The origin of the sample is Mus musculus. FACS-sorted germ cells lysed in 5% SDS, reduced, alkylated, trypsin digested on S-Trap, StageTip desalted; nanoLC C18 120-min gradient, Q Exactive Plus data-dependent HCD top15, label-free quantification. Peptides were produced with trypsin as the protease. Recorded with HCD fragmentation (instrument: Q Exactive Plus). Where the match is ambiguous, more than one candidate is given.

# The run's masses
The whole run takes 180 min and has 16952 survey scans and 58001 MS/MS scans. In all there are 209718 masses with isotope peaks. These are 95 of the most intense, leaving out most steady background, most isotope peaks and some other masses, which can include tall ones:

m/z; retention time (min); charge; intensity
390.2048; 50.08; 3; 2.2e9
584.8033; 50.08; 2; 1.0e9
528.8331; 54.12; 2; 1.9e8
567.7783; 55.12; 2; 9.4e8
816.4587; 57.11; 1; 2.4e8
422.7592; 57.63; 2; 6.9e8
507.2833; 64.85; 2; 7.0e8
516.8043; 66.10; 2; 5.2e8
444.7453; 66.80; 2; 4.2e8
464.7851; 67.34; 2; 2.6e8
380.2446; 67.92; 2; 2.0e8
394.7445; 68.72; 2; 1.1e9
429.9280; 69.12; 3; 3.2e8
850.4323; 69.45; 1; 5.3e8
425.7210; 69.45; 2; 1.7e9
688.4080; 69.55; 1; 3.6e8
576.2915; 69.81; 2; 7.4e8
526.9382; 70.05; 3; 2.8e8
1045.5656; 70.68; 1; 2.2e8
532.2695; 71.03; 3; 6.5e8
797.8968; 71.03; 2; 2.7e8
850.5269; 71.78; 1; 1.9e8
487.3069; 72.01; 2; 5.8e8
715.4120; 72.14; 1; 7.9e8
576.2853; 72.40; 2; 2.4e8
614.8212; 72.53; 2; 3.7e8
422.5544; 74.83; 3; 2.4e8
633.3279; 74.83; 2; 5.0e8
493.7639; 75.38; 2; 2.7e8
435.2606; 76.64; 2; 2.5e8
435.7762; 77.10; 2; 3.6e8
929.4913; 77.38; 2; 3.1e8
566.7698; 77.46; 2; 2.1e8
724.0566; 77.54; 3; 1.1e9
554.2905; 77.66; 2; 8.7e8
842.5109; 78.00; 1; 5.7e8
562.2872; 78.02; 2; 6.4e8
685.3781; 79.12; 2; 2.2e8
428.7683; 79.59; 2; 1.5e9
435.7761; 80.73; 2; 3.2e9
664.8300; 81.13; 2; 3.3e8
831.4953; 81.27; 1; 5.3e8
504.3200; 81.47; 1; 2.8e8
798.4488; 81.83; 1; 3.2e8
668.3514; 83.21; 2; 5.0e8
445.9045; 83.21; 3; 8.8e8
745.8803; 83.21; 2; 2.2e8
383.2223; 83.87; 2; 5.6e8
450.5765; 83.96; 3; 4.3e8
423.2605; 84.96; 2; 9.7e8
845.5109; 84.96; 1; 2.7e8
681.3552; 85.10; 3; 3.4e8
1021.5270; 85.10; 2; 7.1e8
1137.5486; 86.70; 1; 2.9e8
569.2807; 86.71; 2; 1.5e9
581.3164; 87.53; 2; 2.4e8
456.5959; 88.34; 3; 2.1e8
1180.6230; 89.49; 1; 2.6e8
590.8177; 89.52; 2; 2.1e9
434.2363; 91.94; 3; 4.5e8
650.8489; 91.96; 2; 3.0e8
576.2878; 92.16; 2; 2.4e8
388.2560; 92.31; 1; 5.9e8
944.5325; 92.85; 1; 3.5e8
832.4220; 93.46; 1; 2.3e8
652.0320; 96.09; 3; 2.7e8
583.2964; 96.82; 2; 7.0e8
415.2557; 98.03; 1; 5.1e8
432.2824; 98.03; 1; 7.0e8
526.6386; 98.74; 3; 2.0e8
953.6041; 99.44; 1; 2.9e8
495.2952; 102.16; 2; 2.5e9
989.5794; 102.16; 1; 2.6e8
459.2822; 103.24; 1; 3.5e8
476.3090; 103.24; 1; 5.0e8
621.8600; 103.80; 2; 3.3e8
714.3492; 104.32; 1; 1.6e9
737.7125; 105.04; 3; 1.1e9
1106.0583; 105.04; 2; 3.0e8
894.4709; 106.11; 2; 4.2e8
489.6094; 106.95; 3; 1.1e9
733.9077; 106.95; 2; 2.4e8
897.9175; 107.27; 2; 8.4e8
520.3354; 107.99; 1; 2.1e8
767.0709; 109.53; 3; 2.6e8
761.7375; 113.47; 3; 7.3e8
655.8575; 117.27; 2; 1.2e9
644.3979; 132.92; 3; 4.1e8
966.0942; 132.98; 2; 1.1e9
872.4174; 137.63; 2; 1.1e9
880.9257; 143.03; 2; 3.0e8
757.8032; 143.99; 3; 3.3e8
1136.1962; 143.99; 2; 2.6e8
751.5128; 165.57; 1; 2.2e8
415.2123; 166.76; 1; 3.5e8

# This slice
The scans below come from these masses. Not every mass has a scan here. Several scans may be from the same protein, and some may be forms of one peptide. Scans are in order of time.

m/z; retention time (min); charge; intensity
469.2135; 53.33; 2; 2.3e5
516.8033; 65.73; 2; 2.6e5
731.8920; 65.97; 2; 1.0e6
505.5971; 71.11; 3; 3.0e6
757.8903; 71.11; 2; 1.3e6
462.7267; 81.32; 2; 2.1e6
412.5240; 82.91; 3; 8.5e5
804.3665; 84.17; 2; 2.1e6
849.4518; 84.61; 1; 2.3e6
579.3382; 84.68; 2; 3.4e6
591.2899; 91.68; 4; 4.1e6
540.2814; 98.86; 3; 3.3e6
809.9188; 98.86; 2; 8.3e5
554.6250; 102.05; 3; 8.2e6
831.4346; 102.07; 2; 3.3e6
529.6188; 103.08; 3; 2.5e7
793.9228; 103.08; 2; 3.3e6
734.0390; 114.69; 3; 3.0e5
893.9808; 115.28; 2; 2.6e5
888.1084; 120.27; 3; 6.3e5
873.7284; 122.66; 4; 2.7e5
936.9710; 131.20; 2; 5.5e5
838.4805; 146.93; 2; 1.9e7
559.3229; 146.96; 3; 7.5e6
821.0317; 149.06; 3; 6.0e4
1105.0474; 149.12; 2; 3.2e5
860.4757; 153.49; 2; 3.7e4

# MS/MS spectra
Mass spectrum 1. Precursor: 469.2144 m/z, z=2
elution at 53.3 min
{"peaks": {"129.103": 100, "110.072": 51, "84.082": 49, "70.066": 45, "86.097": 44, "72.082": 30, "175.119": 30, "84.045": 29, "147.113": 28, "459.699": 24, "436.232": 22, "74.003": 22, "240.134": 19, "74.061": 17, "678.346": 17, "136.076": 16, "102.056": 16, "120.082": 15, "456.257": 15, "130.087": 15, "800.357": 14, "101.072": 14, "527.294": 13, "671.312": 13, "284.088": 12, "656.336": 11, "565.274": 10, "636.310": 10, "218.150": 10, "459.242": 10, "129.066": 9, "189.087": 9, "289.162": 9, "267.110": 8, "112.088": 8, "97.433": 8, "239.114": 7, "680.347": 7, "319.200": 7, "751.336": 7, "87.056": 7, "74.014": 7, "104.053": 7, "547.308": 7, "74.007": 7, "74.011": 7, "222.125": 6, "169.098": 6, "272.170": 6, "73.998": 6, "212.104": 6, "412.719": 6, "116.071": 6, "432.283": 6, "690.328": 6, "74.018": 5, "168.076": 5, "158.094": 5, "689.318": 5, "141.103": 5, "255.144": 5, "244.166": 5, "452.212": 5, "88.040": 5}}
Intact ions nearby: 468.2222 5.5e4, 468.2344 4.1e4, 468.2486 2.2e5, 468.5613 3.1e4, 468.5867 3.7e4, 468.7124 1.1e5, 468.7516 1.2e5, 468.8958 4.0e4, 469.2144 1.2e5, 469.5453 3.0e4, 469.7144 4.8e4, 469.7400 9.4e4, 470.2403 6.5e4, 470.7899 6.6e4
Interpreted peaks:
m/z 175.12: y1
m/z 289.16: y2
m/z 436.23: y3
m/z 565.27: y4
m/z 636.31: y5
m/z 751.34: y6
m/z 168.08: b2-H2O
m/z 284.09: b3-NH3
m/z 101.07: a1
m/z 158.09: a2
m/z 84.05: Imm-E-H2O
m/z 87.06: Imm-N
m/z 88.04: Imm-D
m/z 102.06: Imm-E
m/z 112.09: Imm-R-NH3
m/z 120.08: Imm-F
Potential peptides:
1. QGDAEFNR selected as M+1	0.90
2. HEFYGER	0.05
More than one sequence is compatible with the scan.

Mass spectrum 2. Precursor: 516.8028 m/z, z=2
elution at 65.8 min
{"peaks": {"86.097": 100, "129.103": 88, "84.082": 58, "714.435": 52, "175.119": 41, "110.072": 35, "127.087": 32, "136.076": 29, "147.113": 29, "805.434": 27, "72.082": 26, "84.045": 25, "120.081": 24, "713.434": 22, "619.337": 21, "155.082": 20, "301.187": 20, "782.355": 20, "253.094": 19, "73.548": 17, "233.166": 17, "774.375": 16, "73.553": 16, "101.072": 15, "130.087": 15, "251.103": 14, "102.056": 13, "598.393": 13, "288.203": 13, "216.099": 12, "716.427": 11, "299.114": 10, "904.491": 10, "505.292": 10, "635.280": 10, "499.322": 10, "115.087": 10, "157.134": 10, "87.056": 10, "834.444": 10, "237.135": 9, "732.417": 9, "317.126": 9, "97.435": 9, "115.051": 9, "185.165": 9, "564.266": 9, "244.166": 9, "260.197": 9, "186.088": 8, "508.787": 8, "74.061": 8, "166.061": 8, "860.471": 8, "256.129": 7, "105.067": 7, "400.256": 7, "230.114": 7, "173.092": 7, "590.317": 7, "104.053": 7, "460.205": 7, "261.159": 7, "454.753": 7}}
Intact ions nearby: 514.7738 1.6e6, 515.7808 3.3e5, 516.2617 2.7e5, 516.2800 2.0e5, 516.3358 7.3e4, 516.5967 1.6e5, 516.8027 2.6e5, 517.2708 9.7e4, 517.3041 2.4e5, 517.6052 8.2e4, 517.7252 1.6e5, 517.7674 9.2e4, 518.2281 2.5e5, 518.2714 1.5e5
Interpreted peaks:
m/z 147.11: y1
m/z 260.20: y2
m/z 805.43: y7
m/z 904.49: y8
m/z 129.10: y1-H2O
m/z 130.09: y1-NH3
m/z 72.08: Imm-V
m/z 74.06: Imm-T
m/z 84.05: Imm-E-H2O
m/z 84.08: Imm-K-NH3
m/z 86.10: Imm-L/I
m/z 102.06: Imm-E
Potential peptides:
1. KVTSEDILK	0.98
From: DNA-directed RNA polymerase I subunit RPA49 (Polr1e, Q8K202)

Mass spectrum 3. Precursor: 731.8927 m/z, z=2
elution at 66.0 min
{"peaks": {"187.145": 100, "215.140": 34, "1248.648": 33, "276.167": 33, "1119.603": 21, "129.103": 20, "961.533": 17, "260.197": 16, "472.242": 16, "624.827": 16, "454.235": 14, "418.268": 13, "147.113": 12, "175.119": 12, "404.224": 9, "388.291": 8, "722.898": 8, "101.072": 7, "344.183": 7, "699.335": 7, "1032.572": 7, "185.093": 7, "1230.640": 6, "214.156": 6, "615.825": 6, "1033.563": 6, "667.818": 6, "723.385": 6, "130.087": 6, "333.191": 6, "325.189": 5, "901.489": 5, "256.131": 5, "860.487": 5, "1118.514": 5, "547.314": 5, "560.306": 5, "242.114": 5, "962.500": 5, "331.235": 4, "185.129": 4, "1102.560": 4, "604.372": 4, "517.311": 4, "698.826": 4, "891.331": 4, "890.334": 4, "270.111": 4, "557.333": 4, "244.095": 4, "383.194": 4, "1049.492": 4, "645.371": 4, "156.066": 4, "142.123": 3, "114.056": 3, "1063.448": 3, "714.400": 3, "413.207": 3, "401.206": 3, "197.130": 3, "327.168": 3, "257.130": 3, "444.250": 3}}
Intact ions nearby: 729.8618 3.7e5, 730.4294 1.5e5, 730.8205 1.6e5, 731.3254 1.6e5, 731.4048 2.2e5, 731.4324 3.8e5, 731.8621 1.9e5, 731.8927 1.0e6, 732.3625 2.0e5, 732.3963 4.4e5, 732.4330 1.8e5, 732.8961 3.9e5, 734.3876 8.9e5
Interpreted peaks:
m/z 147.11: y1
m/z 260.20: y2
m/z 388.29: y3
m/z 604.37: y5
m/z 860.49: y7
m/z 961.53: y8
m/z 1032.57: y9
m/z 1119.60: y10
m/z 560.31: y10++
m/z 1248.65: y11
m/z 624.83: y11++
m/z 215.14: b2
m/z 344.18: b3
m/z 129.10: y1-H2O
m/z 130.09: y1-NH3
m/z 1230.64: y11-H2O
m/z 615.83: y11-H2O++
m/z 197.13: b2-H2O
m/z 413.21: b4-H2O
m/z 187.15: a2
m/z 723.39: p-NH3++
m/z 401.21: IESA internal
m/z 101.07: Imm-Q
Potential peptides:
1. TIESATQQTDKLK	0.99
From: Signal recognition particle subunit SRP72 (Srp72, F8VQC1)

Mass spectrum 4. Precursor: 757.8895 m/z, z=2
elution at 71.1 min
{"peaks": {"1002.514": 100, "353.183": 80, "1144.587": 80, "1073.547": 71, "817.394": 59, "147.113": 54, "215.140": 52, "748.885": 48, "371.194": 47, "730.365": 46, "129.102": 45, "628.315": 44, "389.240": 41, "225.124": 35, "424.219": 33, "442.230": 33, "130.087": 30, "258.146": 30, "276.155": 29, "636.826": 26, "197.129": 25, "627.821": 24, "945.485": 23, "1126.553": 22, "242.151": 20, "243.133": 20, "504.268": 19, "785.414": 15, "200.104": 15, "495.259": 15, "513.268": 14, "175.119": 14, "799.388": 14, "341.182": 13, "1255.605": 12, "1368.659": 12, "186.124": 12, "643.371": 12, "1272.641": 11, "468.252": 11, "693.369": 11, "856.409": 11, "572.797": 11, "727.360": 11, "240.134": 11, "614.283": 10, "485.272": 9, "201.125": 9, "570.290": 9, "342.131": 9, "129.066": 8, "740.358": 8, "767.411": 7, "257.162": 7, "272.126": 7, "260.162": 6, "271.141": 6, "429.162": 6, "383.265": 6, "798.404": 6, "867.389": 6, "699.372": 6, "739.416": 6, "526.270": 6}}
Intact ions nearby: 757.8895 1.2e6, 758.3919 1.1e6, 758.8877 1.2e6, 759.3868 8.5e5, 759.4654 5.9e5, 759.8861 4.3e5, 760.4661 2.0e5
Interpreted peaks:
m/z 147.11: y1
m/z 276.16: y2
m/z 389.24: y3
m/z 504.27: y4
m/z 730.37: y6
m/z 817.39: y7
m/z 945.49: y8
m/z 1002.51: y9
m/z 1073.55: y10
m/z 1144.59: y11
m/z 572.80: y11++
m/z 1272.64: y12
m/z 636.83: y12++
m/z 693.37: y13++
m/z 243.13: b2
m/z 371.19: b3
m/z 442.23: b4
m/z 513.27: b5
m/z 570.29: b6
m/z 785.41: b8
m/z 1126.55: b11
m/z 1368.66: b13
m/z 129.10: y1-H2O
m/z 130.09: y1-NH3
m/z 258.15: y2-H2O
m/z 799.39: y7-H2O
m/z 1255.61: y12-NH3
m/z 627.82: y12-H2O++
m/z 628.32: y12-NH3++
m/z 225.12: b2-H2O
m/z 353.18: b3-H2O
m/z 424.22: b4-H2O
m/z 495.26: b5-H2O
m/z 341.18: b7-NH3++
m/z 767.41: b8-H2O
m/z 215.14: a2
m/z 485.27: a5
m/z 748.89: p-H2O++
m/z 129.07: AG internal
m/z 186.12: GK internal
m/z 200.10: QA internal
m/z 242.15: LQ internal
m/z 257.16: AGK internal
m/z 271.14: QAA internal
m/z 342.13: PED internal
m/z 429.16: SPED internal
Potential peptides:
1. ELQAAGKSPEDLEK	0.99
From: Glucose-6-phosphate isomerase (Gpi, P06745)

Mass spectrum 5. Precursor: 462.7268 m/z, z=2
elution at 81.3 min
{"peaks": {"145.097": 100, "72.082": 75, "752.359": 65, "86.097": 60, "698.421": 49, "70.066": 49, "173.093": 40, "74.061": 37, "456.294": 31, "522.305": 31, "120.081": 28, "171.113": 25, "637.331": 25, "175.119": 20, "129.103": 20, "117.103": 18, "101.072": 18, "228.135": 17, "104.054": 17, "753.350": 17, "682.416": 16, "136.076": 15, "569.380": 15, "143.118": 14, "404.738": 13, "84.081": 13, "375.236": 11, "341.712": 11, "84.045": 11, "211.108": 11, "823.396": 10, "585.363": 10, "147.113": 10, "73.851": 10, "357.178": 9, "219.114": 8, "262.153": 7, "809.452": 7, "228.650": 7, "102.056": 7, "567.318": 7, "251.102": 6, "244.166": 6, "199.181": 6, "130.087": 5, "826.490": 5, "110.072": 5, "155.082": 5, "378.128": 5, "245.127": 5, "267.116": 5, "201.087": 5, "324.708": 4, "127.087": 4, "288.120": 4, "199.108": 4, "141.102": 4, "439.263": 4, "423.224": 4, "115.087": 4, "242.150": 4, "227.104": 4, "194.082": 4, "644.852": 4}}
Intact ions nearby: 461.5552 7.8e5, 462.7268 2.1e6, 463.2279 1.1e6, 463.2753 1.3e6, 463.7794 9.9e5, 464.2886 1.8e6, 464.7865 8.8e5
Interpreted peaks:
m/z 175.12: y1
m/z 262.15: y2
m/z 375.24: y3
m/z 522.31: y4
m/z 637.33: y5
m/z 752.36: y6
m/z 823.40: y7
m/z 173.09: b2
m/z 288.12: b3
m/z 245.13: y2-NH3
m/z 155.08: b2-H2O
m/z 74.06: a1
m/z 145.10: a2
m/z 378.13: DDF internal
m/z 86.10: Imm-L/I
m/z 120.08: Imm-F
Potential peptides:
1. TADDFLSR	0.99
From: Cyclin-H (Ccnh, Q61458)
Probable co-eluting peptide: VQELPLAR (2+), giving b2 228.14, b3 357.18, y4 456.29, b5 567.32, y5 569.38, y6 698.42

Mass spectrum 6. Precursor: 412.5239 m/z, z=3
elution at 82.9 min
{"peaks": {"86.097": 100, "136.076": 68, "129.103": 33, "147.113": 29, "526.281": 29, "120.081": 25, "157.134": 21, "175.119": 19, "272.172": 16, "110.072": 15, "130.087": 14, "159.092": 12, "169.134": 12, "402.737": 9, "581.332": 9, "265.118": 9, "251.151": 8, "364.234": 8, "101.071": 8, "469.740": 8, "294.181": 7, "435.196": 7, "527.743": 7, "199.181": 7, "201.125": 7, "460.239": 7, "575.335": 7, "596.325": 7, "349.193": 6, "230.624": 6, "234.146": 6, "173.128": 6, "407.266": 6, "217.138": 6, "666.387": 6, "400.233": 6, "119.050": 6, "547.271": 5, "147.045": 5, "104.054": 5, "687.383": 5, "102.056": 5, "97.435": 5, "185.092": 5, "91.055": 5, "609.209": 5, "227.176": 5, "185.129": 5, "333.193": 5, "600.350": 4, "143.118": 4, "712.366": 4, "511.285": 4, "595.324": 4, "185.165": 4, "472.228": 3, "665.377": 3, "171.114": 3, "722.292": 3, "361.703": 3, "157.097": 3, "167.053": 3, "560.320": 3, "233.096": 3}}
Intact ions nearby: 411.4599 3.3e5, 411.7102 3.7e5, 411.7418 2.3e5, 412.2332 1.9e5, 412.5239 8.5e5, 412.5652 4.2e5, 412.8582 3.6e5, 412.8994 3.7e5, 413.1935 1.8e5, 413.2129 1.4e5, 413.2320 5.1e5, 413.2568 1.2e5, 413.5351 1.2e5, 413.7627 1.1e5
Interpreted peaks:
m/z 147.11: y1
m/z 333.19: y2
m/z 560.32: y4
m/z 349.19: y5++
m/z 472.23: y7++
m/z 129.10: y1-H2O
m/z 130.09: y1-NH3
m/z 527.74: y8-H2O++
m/z 265.12: a2
m/z 86.10: Imm-L/I
m/z 102.06: Imm-E
m/z 104.05: Imm-M
m/z 110.07: Imm-H
m/z 136.08: Imm-Y
m/z 159.09: Imm-W
Potential peptides:
1. YEMDHNIWK	0.99
From: Nuclear pore complex protein Nup107 (Nup107, Q8BH74)
Probable co-eluting peptide: IHIPGGLSPESK (3+), giving y2 234.15, b2 251.15, b3 364.23, y4 460.24, y5 547.27, b6 575.34

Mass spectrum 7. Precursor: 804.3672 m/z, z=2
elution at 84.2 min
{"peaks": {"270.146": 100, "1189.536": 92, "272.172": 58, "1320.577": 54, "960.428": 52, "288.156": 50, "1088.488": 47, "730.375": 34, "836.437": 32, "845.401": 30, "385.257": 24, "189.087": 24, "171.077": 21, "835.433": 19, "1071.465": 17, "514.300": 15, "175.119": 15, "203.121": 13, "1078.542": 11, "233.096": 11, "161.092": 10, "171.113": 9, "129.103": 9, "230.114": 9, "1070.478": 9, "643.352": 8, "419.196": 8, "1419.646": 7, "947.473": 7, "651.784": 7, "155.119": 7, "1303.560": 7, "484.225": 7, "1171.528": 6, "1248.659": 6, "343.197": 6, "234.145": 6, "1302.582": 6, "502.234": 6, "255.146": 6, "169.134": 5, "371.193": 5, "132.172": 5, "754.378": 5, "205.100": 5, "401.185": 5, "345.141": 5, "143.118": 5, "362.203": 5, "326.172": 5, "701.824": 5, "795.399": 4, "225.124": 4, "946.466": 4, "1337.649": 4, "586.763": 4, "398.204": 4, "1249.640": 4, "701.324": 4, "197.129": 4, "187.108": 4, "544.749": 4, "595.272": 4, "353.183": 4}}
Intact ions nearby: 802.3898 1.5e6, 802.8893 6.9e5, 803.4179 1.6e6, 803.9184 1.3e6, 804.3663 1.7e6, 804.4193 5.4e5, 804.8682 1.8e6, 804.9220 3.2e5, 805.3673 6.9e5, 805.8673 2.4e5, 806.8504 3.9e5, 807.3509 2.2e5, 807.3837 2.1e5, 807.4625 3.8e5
Interpreted peaks:
m/z 175.12: y1
m/z 272.17: y2
m/z 385.26: y3
m/z 514.30: y4
m/z 730.38: y6
m/z 845.40: y7
m/z 960.43: y8
m/z 1088.49: y9
m/z 544.75: y9++
m/z 1189.54: y10
m/z 595.27: y10++
m/z 1320.58: y11
m/z 1419.65: y12
m/z 189.09: b2
m/z 288.16: b3
m/z 419.20: b4
m/z 255.15: y2-NH3
m/z 1070.48: y9-H2O
m/z 1071.47: y9-NH3
m/z 1171.53: y10-H2O
m/z 586.76: y10-NH3++
m/z 1303.56: y11-NH3
m/z 651.78: y11-H2O++
m/z 701.32: y12-H2O++
m/z 171.08: b2-H2O
m/z 270.15: b3-H2O
m/z 401.19: b4-H2O
m/z 502.23: b5-H2O
m/z 161.09: a2
m/z 187.11: SV internal
m/z 205.10: MT-CO internal
m/z 230.11: TQ internal
m/z 233.10: MT internal
m/z 345.14: TQD internal
m/z 701.82: y12-H2O++ isotope
Potential peptides:
1. TSVMTQDDSEELPR	0.99
From: Nuclear pore complex protein Nup107 (Nup107, Q8BH74)

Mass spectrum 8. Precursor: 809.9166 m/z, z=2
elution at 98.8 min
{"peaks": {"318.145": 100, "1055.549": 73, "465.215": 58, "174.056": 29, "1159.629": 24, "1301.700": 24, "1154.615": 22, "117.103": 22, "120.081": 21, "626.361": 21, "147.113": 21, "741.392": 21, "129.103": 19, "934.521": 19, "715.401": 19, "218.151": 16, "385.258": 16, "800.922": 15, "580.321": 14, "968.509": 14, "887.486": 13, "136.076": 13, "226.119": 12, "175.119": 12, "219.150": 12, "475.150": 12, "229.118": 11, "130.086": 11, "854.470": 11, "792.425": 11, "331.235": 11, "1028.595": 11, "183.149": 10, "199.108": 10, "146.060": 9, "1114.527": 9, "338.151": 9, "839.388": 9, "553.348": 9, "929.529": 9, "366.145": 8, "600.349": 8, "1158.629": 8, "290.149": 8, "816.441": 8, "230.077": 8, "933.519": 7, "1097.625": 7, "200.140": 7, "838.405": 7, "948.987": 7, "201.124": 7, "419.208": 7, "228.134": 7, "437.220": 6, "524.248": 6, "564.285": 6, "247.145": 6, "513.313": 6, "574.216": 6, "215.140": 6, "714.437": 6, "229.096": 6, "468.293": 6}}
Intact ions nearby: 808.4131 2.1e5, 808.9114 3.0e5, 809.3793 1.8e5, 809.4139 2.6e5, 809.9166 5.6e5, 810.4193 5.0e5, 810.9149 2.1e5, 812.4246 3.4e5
Interpreted peaks:
m/z 147.11: y1
m/z 218.15: y2
m/z 331.24: y3
m/z 468.29: y4
m/z 626.36: y6
m/z 741.39: y7
m/z 854.47: y8
m/z 968.51: y9
m/z 1055.55: y10
m/z 1154.62: y11
m/z 1301.70: y12
m/z 318.15: b2
m/z 465.22: b3
m/z 564.29: b4
m/z 129.10: y1-H2O
m/z 130.09: y1-NH3
m/z 200.14: y2-H2O
m/z 201.12: y2-NH3
m/z 290.15: a2
m/z 437.22: a3
m/z 800.92: p-H2O++
m/z 219.15: FV-CO internal
m/z 228.13: NI internal
m/z 229.12: ID internal
m/z 247.15: FV internal
m/z 338.15: W[+31.9898]F-CO internal
m/z 366.15: W[+31.9898]F internal
m/z 120.08: Imm-F
Potential peptides:
1. VW[+31.9898]FVSNIDGTHIAK	0.90
From: Glucose-6-phosphate isomerase (Gpi, P06745)

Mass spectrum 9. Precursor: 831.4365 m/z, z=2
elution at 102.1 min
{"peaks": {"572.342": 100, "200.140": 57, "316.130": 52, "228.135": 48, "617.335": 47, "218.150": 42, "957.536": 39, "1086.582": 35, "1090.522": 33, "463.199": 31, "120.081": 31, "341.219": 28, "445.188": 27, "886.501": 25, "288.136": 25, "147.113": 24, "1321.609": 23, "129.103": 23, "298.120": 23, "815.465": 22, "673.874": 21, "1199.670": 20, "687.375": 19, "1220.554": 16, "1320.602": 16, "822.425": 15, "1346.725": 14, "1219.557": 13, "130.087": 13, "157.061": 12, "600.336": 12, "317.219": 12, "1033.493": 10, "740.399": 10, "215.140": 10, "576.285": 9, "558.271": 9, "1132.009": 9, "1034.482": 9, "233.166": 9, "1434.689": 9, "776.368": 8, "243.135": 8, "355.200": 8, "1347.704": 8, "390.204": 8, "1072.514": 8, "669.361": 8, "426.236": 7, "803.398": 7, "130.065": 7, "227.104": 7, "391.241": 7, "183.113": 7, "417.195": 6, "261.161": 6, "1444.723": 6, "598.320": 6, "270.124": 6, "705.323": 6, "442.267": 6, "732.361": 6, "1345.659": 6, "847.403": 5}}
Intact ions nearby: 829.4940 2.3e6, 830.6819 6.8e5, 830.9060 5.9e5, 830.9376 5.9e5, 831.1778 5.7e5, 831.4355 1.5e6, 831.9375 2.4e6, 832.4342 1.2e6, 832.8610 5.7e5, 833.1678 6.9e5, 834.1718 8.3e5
Interpreted peaks:
m/z 147.11: y1
m/z 218.15: y2
m/z 317.22: y3
m/z 572.34: y6
m/z 687.38: y7
m/z 815.47: y8
m/z 886.50: y9
m/z 957.54: y10
m/z 1086.58: y11
m/z 1199.67: y12
m/z 600.34: y12++
m/z 1346.73: y13
m/z 673.87: y13++
m/z 316.13: b2
m/z 463.20: b3
m/z 576.29: b4
m/z 705.32: b5
m/z 776.37: b6
m/z 847.40: b7
m/z 1090.52: b9
m/z 1345.66: b12
m/z 1444.72: b13
m/z 129.10: y1-H2O
m/z 130.09: y1-NH3
m/z 200.14: y2-H2O
m/z 669.36: y7-H2O
m/z 298.12: b2-H2O
m/z 445.19: b3-H2O
m/z 558.27: b4-H2O
m/z 1072.51: b9-H2O
m/z 288.14: a2
m/z 822.43: p-H2O++
m/z 215.14: LE-CO internal
m/z 233.17: FL-CO internal
m/z 243.14: LE internal
m/z 261.16: FL internal
m/z 355.20: PSAV internal
m/z 390.20: FLE internal
m/z 426.24: PSAVA internal
m/z 120.08: Imm-F
Potential peptides:
1. EWFLEAAKDPSAVAK	0.99
From: Glucose-6-phosphate isomerase (Gpi, P06745)
Probable co-eluting peptide: NLLTGETEADPEMIK (2+), giving b2 228.14, b3 341.22, y3 391.24, b4 442.27, y5 617.34, y6 732.36, y7 803.40, y9 1033.49, y11 1219.56, y12 1320.60

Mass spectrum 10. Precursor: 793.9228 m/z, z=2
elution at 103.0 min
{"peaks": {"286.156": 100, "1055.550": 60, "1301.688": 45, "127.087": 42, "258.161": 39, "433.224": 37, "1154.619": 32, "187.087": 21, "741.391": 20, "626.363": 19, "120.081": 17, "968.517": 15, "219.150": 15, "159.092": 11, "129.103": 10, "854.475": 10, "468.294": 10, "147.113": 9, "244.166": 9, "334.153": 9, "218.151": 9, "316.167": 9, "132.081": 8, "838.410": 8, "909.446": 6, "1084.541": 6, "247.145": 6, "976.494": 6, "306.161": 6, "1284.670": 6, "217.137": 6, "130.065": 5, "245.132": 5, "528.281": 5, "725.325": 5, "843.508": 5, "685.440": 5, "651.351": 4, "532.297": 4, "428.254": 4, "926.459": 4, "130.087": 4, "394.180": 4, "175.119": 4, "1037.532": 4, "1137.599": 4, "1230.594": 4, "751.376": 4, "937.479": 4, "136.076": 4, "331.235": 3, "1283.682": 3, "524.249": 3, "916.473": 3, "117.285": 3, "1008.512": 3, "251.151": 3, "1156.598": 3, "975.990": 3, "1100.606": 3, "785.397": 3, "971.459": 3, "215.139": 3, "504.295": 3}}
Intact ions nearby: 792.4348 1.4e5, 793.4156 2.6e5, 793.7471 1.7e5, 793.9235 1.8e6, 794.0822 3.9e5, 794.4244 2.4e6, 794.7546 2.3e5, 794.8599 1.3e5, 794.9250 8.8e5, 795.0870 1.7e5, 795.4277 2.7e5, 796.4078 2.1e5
Against scan 8, the neutral mass is about 31.99 Da lighter. Recurring here: that scan's y4, y6, y7, y8, y9, y10, y11 and y12. Moved by the same mass: scan 8's b2 to 286.16, b3 to 433.22, b4 to 532.30.
Interpreted peaks:
m/z 147.11: y1
m/z 218.15: y2
m/z 331.24: y3
m/z 468.29: y4
m/z 626.36: y6
m/z 741.39: y7
m/z 854.48: y8
m/z 968.52: y9
m/z 1055.55: y10
m/z 528.28: y10++
m/z 1154.62: y11
m/z 1301.69: y12
m/z 651.35: y12++
m/z 286.16: b2
m/z 433.22: b3
m/z 532.30: b4
m/z 129.10: y1-H2O
m/z 130.09: y1-NH3
m/z 1037.53: y10-H2O
m/z 1137.60: y11-NH3
m/z 1283.68: y12-H2O
m/z 1284.67: y12-NH3
m/z 258.16: a2
m/z 504.30: a4
m/z 219.15: FV-CO internal
m/z 247.15: FV internal
m/z 251.15: HI internal
m/z 306.16: WF-CO internal
m/z 334.15: WF internal
m/z 120.08: Imm-F
m/z 159.09: Imm-W
Potential peptides:
1. VWFVSNIDGTHIAK	0.99
From: Glucose-6-phosphate isomerase (Gpi, P06745)

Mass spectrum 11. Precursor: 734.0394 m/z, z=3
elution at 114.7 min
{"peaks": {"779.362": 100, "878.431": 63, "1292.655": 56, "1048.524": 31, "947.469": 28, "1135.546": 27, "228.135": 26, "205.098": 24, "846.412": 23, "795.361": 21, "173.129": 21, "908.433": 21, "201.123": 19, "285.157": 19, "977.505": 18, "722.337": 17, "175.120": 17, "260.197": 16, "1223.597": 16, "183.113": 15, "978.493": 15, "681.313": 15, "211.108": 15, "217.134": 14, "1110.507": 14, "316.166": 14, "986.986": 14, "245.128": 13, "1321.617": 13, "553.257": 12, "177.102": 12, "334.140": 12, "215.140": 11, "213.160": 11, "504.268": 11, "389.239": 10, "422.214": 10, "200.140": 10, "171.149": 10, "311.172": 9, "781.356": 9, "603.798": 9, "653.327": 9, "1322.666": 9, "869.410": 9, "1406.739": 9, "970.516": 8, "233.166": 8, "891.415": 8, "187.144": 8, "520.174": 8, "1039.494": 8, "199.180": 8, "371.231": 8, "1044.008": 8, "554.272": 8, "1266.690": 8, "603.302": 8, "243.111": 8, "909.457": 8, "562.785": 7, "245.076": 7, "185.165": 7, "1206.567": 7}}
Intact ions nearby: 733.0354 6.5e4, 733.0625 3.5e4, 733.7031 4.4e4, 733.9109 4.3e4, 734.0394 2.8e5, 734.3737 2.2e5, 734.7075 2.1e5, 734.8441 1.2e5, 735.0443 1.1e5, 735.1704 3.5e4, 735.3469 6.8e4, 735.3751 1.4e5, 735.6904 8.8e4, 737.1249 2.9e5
Interpreted peaks:
m/z 260.20: y2
m/z 389.24: y3
m/z 504.27: y4
m/z 722.34: y6
m/z 779.36: y7
m/z 878.43: y8
m/z 977.51: y9
m/z 1048.52: y10
m/z 1292.66: y12
m/z 986.99: y19++
m/z 1044.01: y20++
m/z 228.14: b2
m/z 285.16: b3
m/z 795.36: b8
m/z 908.43: b9
m/z 1223.60: b12
m/z 1322.67: b13
m/z 371.23: y3-H2O
m/z 211.11: b2-NH3
m/z 891.42: b9-NH3
m/z 1135.55: b11-NH3
m/z 1206.57: b12-NH3
m/z 603.30: b12-H2O++
m/z 603.80: b12-NH3++
m/z 653.33: b13-NH3++
m/z 200.14: a2
m/z 217.13: PF-CO internal
m/z 243.11: NGA internal
m/z 245.08: DE internal
m/z 245.13: PF internal
m/z 316.17: PFA internal
m/z 422.21: NGHL internal
Potential peptides:
1. INGAMNGHLPFAVVGSMDEIK	0.99
From: Septin-10 (Septin10, Q8C650)

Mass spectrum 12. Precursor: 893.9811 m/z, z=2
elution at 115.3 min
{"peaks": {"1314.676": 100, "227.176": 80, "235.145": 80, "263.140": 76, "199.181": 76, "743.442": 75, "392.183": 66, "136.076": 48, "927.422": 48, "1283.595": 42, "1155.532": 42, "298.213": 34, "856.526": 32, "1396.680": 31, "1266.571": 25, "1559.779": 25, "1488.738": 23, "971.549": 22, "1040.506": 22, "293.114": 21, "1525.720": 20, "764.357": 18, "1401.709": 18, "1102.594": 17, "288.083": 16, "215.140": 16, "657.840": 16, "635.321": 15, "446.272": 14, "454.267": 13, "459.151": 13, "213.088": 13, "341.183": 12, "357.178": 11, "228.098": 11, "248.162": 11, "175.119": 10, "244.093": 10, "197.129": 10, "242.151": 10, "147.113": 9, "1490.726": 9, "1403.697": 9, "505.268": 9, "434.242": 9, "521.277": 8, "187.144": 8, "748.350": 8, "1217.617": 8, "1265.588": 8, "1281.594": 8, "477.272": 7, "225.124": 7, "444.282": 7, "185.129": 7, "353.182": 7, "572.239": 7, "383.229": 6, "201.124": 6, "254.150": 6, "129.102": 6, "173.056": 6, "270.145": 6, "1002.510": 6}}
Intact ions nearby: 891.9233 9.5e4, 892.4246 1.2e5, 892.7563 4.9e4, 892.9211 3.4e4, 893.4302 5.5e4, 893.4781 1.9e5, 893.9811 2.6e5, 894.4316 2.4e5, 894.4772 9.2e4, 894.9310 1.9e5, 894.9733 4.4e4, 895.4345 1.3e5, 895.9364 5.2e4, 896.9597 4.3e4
Interpreted peaks: -
Potential peptides: no peptide assigned

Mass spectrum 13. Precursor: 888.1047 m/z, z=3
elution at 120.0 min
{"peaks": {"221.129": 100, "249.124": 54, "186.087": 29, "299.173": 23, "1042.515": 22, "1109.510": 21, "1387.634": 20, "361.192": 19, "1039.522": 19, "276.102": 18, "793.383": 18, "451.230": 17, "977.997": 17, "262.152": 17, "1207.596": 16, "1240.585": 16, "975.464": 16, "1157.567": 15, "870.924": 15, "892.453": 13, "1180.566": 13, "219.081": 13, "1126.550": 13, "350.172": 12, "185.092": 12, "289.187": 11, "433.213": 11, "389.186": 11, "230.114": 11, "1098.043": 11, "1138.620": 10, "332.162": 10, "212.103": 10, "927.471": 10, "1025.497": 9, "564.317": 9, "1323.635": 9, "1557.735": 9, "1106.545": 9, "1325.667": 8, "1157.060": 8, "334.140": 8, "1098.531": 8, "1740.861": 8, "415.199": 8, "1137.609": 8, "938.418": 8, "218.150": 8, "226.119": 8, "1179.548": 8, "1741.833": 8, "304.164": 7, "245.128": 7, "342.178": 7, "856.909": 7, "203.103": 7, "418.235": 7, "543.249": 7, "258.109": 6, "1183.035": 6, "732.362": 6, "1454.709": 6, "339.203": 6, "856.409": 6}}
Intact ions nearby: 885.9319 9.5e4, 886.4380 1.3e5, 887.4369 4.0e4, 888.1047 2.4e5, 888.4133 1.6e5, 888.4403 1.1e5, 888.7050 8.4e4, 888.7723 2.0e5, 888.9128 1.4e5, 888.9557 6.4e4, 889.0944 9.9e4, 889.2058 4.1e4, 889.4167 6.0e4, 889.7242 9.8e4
Interpreted peaks:
m/z 218.15: y2
m/z 289.19: y3
m/z 418.24: y4
m/z 1025.50: y8
m/z 1325.67: y11
m/z 1454.71: y12
m/z 1740.86: y15
m/z 870.92: y15++
m/z 927.47: y16++
m/z 978.00: y17++
m/z 1042.52: y18++
m/z 1106.55: y19++
m/z 1157.06: y20++
m/z 1207.60: y21++
m/z 249.12: b2
m/z 350.17: b3
m/z 1098.04: y19-NH3++
m/z 332.16: b3-H2O
m/z 433.21: b4-H2O
m/z 221.13: a2
m/z 185.09: TT-H2O internal
m/z 186.09: NA internal
m/z 203.10: TT internal
m/z 212.10: TQ-H2O internal
m/z 230.11: TQ internal
m/z 258.11: QE internal
m/z 1157.57: y20++ isotope
Potential peptides:
1. TFTTQETITNAETAKEW[+31.9898]FLEAAK	0.85
From: Glucose-6-phosphate isomerase (Gpi, P06745)

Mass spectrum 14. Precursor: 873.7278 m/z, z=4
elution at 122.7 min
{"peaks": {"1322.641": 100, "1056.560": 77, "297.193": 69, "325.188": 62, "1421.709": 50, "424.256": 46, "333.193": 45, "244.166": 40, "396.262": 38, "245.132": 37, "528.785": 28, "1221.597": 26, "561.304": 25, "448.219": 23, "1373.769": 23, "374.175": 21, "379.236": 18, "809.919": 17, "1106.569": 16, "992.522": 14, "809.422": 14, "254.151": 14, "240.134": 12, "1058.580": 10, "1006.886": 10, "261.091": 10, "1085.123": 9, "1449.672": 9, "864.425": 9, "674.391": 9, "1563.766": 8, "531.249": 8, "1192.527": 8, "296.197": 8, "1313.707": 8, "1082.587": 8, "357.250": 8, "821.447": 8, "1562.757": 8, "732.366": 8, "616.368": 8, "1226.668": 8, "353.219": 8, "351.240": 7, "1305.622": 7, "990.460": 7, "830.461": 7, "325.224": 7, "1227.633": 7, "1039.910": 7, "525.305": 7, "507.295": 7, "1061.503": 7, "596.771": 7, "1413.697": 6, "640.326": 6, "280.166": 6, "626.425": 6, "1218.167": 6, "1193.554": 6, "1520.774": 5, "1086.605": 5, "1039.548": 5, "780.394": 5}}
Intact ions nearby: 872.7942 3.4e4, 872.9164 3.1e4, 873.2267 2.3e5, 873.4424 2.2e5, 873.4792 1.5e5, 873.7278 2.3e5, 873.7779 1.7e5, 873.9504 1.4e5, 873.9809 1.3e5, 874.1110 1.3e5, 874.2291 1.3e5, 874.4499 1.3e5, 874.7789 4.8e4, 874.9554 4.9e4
Interpreted peaks:
m/z 244.17: y2
m/z 357.25: y3
m/z 626.43: y6
m/z 1373.77: y13
m/z 1085.12: y20++
m/z 1082.59: y29+++
m/z 245.13: b2
m/z 374.18: b3
m/z 809.92: b14++
Potential peptides:
1. LMEVNENILHQPSLLQEKPSTEGYIAVVLPK selected as M+2	0.85
From: Protein Abitram (Abitram, Q80ZQ9)

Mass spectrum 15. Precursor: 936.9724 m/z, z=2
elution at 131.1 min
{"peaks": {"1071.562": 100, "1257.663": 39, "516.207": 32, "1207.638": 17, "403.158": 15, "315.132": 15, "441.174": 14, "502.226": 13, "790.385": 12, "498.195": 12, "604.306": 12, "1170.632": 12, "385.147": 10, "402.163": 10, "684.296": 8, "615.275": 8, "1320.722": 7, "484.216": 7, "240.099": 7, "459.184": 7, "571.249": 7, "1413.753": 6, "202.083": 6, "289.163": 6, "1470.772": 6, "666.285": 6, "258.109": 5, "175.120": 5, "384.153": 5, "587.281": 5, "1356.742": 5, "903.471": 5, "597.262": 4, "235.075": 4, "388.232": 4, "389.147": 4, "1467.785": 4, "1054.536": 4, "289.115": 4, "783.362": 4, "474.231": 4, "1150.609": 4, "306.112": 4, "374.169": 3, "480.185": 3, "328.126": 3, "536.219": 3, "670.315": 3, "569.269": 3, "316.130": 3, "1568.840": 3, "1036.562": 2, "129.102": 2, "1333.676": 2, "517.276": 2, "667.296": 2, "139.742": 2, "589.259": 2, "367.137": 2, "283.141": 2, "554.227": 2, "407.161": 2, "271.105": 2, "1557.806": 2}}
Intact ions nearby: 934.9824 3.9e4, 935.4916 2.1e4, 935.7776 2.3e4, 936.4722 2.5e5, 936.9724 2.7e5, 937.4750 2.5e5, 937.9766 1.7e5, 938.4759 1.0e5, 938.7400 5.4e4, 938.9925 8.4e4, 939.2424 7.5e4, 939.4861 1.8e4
Interpreted peaks:
m/z 175.12: y1
m/z 289.16: y2
m/z 388.23: y3
m/z 517.28: y4
m/z 604.31: y5
m/z 790.39: y6
m/z 903.47: y7
m/z 1071.56: y9
m/z 1170.63: y10
m/z 1257.66: y11
m/z 1356.74: y12
m/z 1413.75: y13
m/z 1470.77: y14
m/z 1557.81: y15
m/z 202.08: b2
m/z 316.13: b4
m/z 403.16: b5
m/z 587.28: y5-NH3
m/z 1054.54: y9-NH3
m/z 385.15: b5-H2O
m/z 289.12: SGGS internal
Potential peptides:
1. [+43.0058]-ASGGSGGVSVPALWSEVNR	0.85
From: Signal recognition particle subunit SRP72 (Srp72, F8VQC1)

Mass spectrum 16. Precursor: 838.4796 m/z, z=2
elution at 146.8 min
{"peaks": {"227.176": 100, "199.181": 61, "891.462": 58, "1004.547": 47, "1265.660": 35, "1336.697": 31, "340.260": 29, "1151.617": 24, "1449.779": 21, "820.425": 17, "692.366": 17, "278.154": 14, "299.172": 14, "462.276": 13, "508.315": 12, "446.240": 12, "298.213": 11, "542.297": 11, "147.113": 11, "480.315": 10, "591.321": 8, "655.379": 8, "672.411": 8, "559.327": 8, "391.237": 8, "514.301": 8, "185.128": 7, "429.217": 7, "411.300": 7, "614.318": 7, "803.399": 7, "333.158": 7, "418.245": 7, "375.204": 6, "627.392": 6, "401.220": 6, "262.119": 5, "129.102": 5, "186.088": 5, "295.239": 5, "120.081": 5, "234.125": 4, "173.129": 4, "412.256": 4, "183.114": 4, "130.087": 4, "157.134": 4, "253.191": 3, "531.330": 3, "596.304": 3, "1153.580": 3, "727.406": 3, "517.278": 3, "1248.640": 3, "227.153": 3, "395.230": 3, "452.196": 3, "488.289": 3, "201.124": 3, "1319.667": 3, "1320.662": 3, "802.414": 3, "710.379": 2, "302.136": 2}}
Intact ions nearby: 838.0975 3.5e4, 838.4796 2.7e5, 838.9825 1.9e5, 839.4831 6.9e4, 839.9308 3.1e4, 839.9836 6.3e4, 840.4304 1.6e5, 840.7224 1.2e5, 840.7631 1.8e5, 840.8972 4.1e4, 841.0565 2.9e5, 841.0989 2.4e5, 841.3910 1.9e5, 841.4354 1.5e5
Interpreted peaks:
m/z 147.11: y1
m/z 278.15: y2
m/z 391.24: y3
m/z 462.28: y4
m/z 591.32: y5
m/z 692.37: y6
m/z 820.43: y7
m/z 891.46: y8
m/z 1004.55: y9
m/z 1151.62: y10
m/z 1265.66: y11
m/z 1336.70: y12
m/z 1449.78: y13
m/z 227.18: b2
m/z 340.26: b3
m/z 411.30: b4
m/z 672.41: b6
m/z 129.10: y1-H2O
m/z 130.09: y1-NH3
m/z 802.41: y7-H2O
m/z 803.40: y7-NH3
m/z 1248.64: y11-NH3
m/z 1319.67: y12-NH3
m/z 508.32: b5-NH3
m/z 655.38: b6-NH3
m/z 199.18: a2
m/z 157.13: LA-CO internal
m/z 185.13: LA internal
m/z 186.09: AN internal
m/z 234.13: NF-CO internal
m/z 262.12: NF internal
m/z 298.21: LLA internal
m/z 299.17: LAN internal
m/z 302.14: TEA internal
m/z 333.16: ANF internal
m/z 375.20: NFL internal
m/z 412.26: LLAN internal
m/z 446.24: LANF internal
m/z 120.08: Imm-F
m/z 1320.66: y12-NH3 isotope
Potential peptides:
1. ILLANFLAQTEALMK	0.99
From: Glucose-6-phosphate isomerase (Gpi, P06745)

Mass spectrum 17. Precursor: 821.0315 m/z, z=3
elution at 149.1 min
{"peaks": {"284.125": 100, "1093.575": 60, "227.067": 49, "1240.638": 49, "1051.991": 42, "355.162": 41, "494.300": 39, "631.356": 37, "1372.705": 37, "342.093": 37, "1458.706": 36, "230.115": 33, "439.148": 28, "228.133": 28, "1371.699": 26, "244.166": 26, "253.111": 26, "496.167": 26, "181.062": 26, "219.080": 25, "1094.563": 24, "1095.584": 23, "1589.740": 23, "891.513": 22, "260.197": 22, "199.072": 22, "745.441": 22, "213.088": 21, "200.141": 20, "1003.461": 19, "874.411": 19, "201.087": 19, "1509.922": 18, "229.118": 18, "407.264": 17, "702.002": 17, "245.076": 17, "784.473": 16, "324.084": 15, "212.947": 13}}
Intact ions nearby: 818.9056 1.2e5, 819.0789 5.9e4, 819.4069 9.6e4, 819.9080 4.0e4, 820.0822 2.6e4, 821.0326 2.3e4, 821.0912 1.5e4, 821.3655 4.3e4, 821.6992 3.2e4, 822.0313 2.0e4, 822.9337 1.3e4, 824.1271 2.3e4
Interpreted peaks:
m/z 260.20: y2
m/z 407.26: y3
m/z 494.30: y4
m/z 631.36: y5
m/z 891.51: y7
m/z 1093.58: y9
m/z 1240.64: y10
m/z 1371.70: y11
m/z 1458.71: y12
m/z 1589.74: y13
m/z 874.41: y15++
m/z 245.08: b2
m/z 227.07: b2-H2O
m/z 342.09: b3-H2O
m/z 439.15: b4-H2O
m/z 496.17: b5-H2O
m/z 201.09: EA internal
m/z 213.09: DP internal
m/z 219.08: SM internal
m/z 230.12: AAS internal
m/z 284.13: PGE internal
m/z 355.16: PGEA internal
m/z 1372.71: y11 isotope
Potential peptides:
1. EDDPGEAASMSMFSDFLHSFLK	0.99
From: Nuclear pore complex protein Nup107 (Nup107, Q8BH74)

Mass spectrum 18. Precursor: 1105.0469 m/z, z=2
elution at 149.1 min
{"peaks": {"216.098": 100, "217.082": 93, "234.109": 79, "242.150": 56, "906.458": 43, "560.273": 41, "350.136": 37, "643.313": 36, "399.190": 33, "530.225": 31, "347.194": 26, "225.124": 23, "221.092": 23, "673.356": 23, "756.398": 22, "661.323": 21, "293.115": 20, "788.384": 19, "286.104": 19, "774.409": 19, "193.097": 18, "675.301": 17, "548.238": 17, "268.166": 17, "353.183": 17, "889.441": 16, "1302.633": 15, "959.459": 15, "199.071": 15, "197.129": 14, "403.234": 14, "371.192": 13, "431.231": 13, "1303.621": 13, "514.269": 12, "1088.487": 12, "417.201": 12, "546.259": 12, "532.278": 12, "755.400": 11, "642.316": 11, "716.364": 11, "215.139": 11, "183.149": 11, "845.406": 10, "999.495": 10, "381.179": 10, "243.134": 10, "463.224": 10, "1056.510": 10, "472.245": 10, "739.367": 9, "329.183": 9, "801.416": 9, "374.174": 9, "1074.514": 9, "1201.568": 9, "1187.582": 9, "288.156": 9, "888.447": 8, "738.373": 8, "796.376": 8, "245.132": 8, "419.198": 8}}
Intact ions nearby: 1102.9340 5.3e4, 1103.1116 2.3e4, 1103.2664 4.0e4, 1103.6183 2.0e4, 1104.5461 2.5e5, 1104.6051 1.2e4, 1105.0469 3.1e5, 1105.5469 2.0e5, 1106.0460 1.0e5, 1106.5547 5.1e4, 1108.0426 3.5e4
Interpreted peaks:
m/z 234.11: y2
m/z 347.19: y3
m/z 906.46: y8
m/z 217.08: b2
m/z 417.20: b4
m/z 548.24: b5
m/z 661.32: b6
m/z 774.41: b7
m/z 889.44: b8
m/z 1074.51: b10
m/z 1302.63: b12
m/z 216.10: y2-H2O
m/z 329.18: y3-H2O
m/z 888.45: y8-H2O
m/z 199.07: b2-H2O
m/z 286.10: b3-H2O
m/z 399.19: b4-H2O
m/z 530.23: b5-H2O
m/z 643.31: b6-H2O
m/z 756.40: b7-H2O
m/z 999.50: b9-H2O
m/z 1056.51: b10-H2O
m/z 193.10: GY-CO internal
m/z 215.14: EI-CO internal
m/z 221.09: GY internal
m/z 225.12: EI-H2O internal
m/z 242.15: IQ internal
m/z 243.13: EI internal
m/z 245.13: LM internal
m/z 268.17: PLG internal
m/z 288.16: SSL internal
m/z 293.12: YE internal
m/z 350.14: GYE internal
m/z 353.18: EIQ-H2O internal
m/z 371.19: EIQ internal
m/z 419.20: SSLM internal
m/z 431.23: PLGY internal
m/z 463.22: LGYE internal
m/z 560.27: PLGYE internal
m/z 673.36: PLGYEI internal
Potential peptides:
1. ESSLMLLDQGLDPLGYEIQS selected as M+1	0.99
From: Nuclear pore complex protein Nup107 (Nup107, Q8BH74)

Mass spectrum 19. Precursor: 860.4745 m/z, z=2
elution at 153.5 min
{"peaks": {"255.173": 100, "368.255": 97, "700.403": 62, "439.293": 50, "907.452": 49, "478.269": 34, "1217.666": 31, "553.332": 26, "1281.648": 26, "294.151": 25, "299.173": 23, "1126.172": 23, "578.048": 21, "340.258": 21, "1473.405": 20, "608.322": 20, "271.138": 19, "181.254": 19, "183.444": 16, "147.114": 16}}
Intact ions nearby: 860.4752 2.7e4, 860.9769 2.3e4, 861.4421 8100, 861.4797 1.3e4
Interpreted peaks:
m/z 147.11: y1
m/z 294.15: y2
m/z 478.27: y4
m/z 907.45: y8
m/z 1281.65: y11
m/z 255.17: b2
m/z 368.26: b3
m/z 439.29: b4
m/z 553.33: b5
m/z 700.40: b6
m/z 340.26: a3
m/z 299.17: LAN internal
Potential peptides:
1. [+27.9949]-ILLANFLAQTEALM[+15.9949]K	0.90
From: Glucose-6-phosphate isomerase (Gpi, P06745)

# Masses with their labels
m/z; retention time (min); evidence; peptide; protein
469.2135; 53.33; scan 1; QGDAEFNR selected as M+1; -
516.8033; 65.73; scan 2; KVTSEDILK; Polr1e
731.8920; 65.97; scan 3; TIESATQQTDKLK; Srp72
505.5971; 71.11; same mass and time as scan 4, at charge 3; ELQAAGKSPEDLEK; Gpi
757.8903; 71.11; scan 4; ELQAAGKSPEDLEK; Gpi
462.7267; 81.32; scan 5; TADDFLSR; Ccnh
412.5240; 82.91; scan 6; YEMDHNIWK; Nup107
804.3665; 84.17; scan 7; TSVMTQDDSEELPR; Nup107
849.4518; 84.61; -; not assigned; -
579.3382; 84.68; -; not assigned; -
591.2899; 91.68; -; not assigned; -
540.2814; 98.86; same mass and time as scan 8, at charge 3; VW[+31.9898]FVSNIDGTHIAK; Gpi
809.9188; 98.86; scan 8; VW[+31.9898]FVSNIDGTHIAK; Gpi
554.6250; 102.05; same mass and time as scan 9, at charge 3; EWFLEAAKDPSAVAK; Gpi
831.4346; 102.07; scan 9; EWFLEAAKDPSAVAK; Gpi
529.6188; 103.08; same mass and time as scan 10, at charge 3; VWFVSNIDGTHIAK; Gpi
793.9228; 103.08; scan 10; VWFVSNIDGTHIAK; Gpi
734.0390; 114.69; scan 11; INGAMNGHLPFAVVGSMDEIK; Septin10
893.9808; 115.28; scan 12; not assigned; -
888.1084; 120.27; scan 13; TFTTQETITNAETAKEW[+31.9898]FLEAAK; Gpi
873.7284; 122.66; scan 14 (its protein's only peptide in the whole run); LMEVNENILHQPSLLQEKPSTEGYIAVVLPK selected as M+2; Abitram (rests on one peptide)
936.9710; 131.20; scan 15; [+43.0058]-ASGGSGGVSVPALWSEVNR; Srp72
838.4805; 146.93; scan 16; ILLANFLAQTEALMK; Gpi
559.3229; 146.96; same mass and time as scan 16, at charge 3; ILLANFLAQTEALMK; Gpi
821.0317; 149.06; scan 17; EDDPGEAASMSMFSDFLHSFLK; Nup107
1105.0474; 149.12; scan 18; ESSLMLLDQGLDPLGYEIQS selected as M+1; Nup107
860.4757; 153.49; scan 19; [+27.9949]-ILLANFLAQTEALM[+15.9949]K; Gpi

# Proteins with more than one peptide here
- Scans 3 and 15: 2 peptides of Signal recognition particle subunit SRP72 (Srp72, F8VQC1). These scans cover residues 2-20 and 100-112 of its 671 residues.
- Scans 4, 8, 9, 10, 13, 16 and 19: 5 peptides of Glucose-6-phosphate isomerase (Gpi, P06745). These scans cover residues 181-194, 212-241, 424-438 and 448-461 of its 558 residues.
- Scans 6, 7, 17 and 18: 4 peptides of Nuclear pore complex protein Nup107 (Nup107, Q8BH74). These scans cover residues 144-165, 468-481, 796-804 and 907-926 of its 926 residues.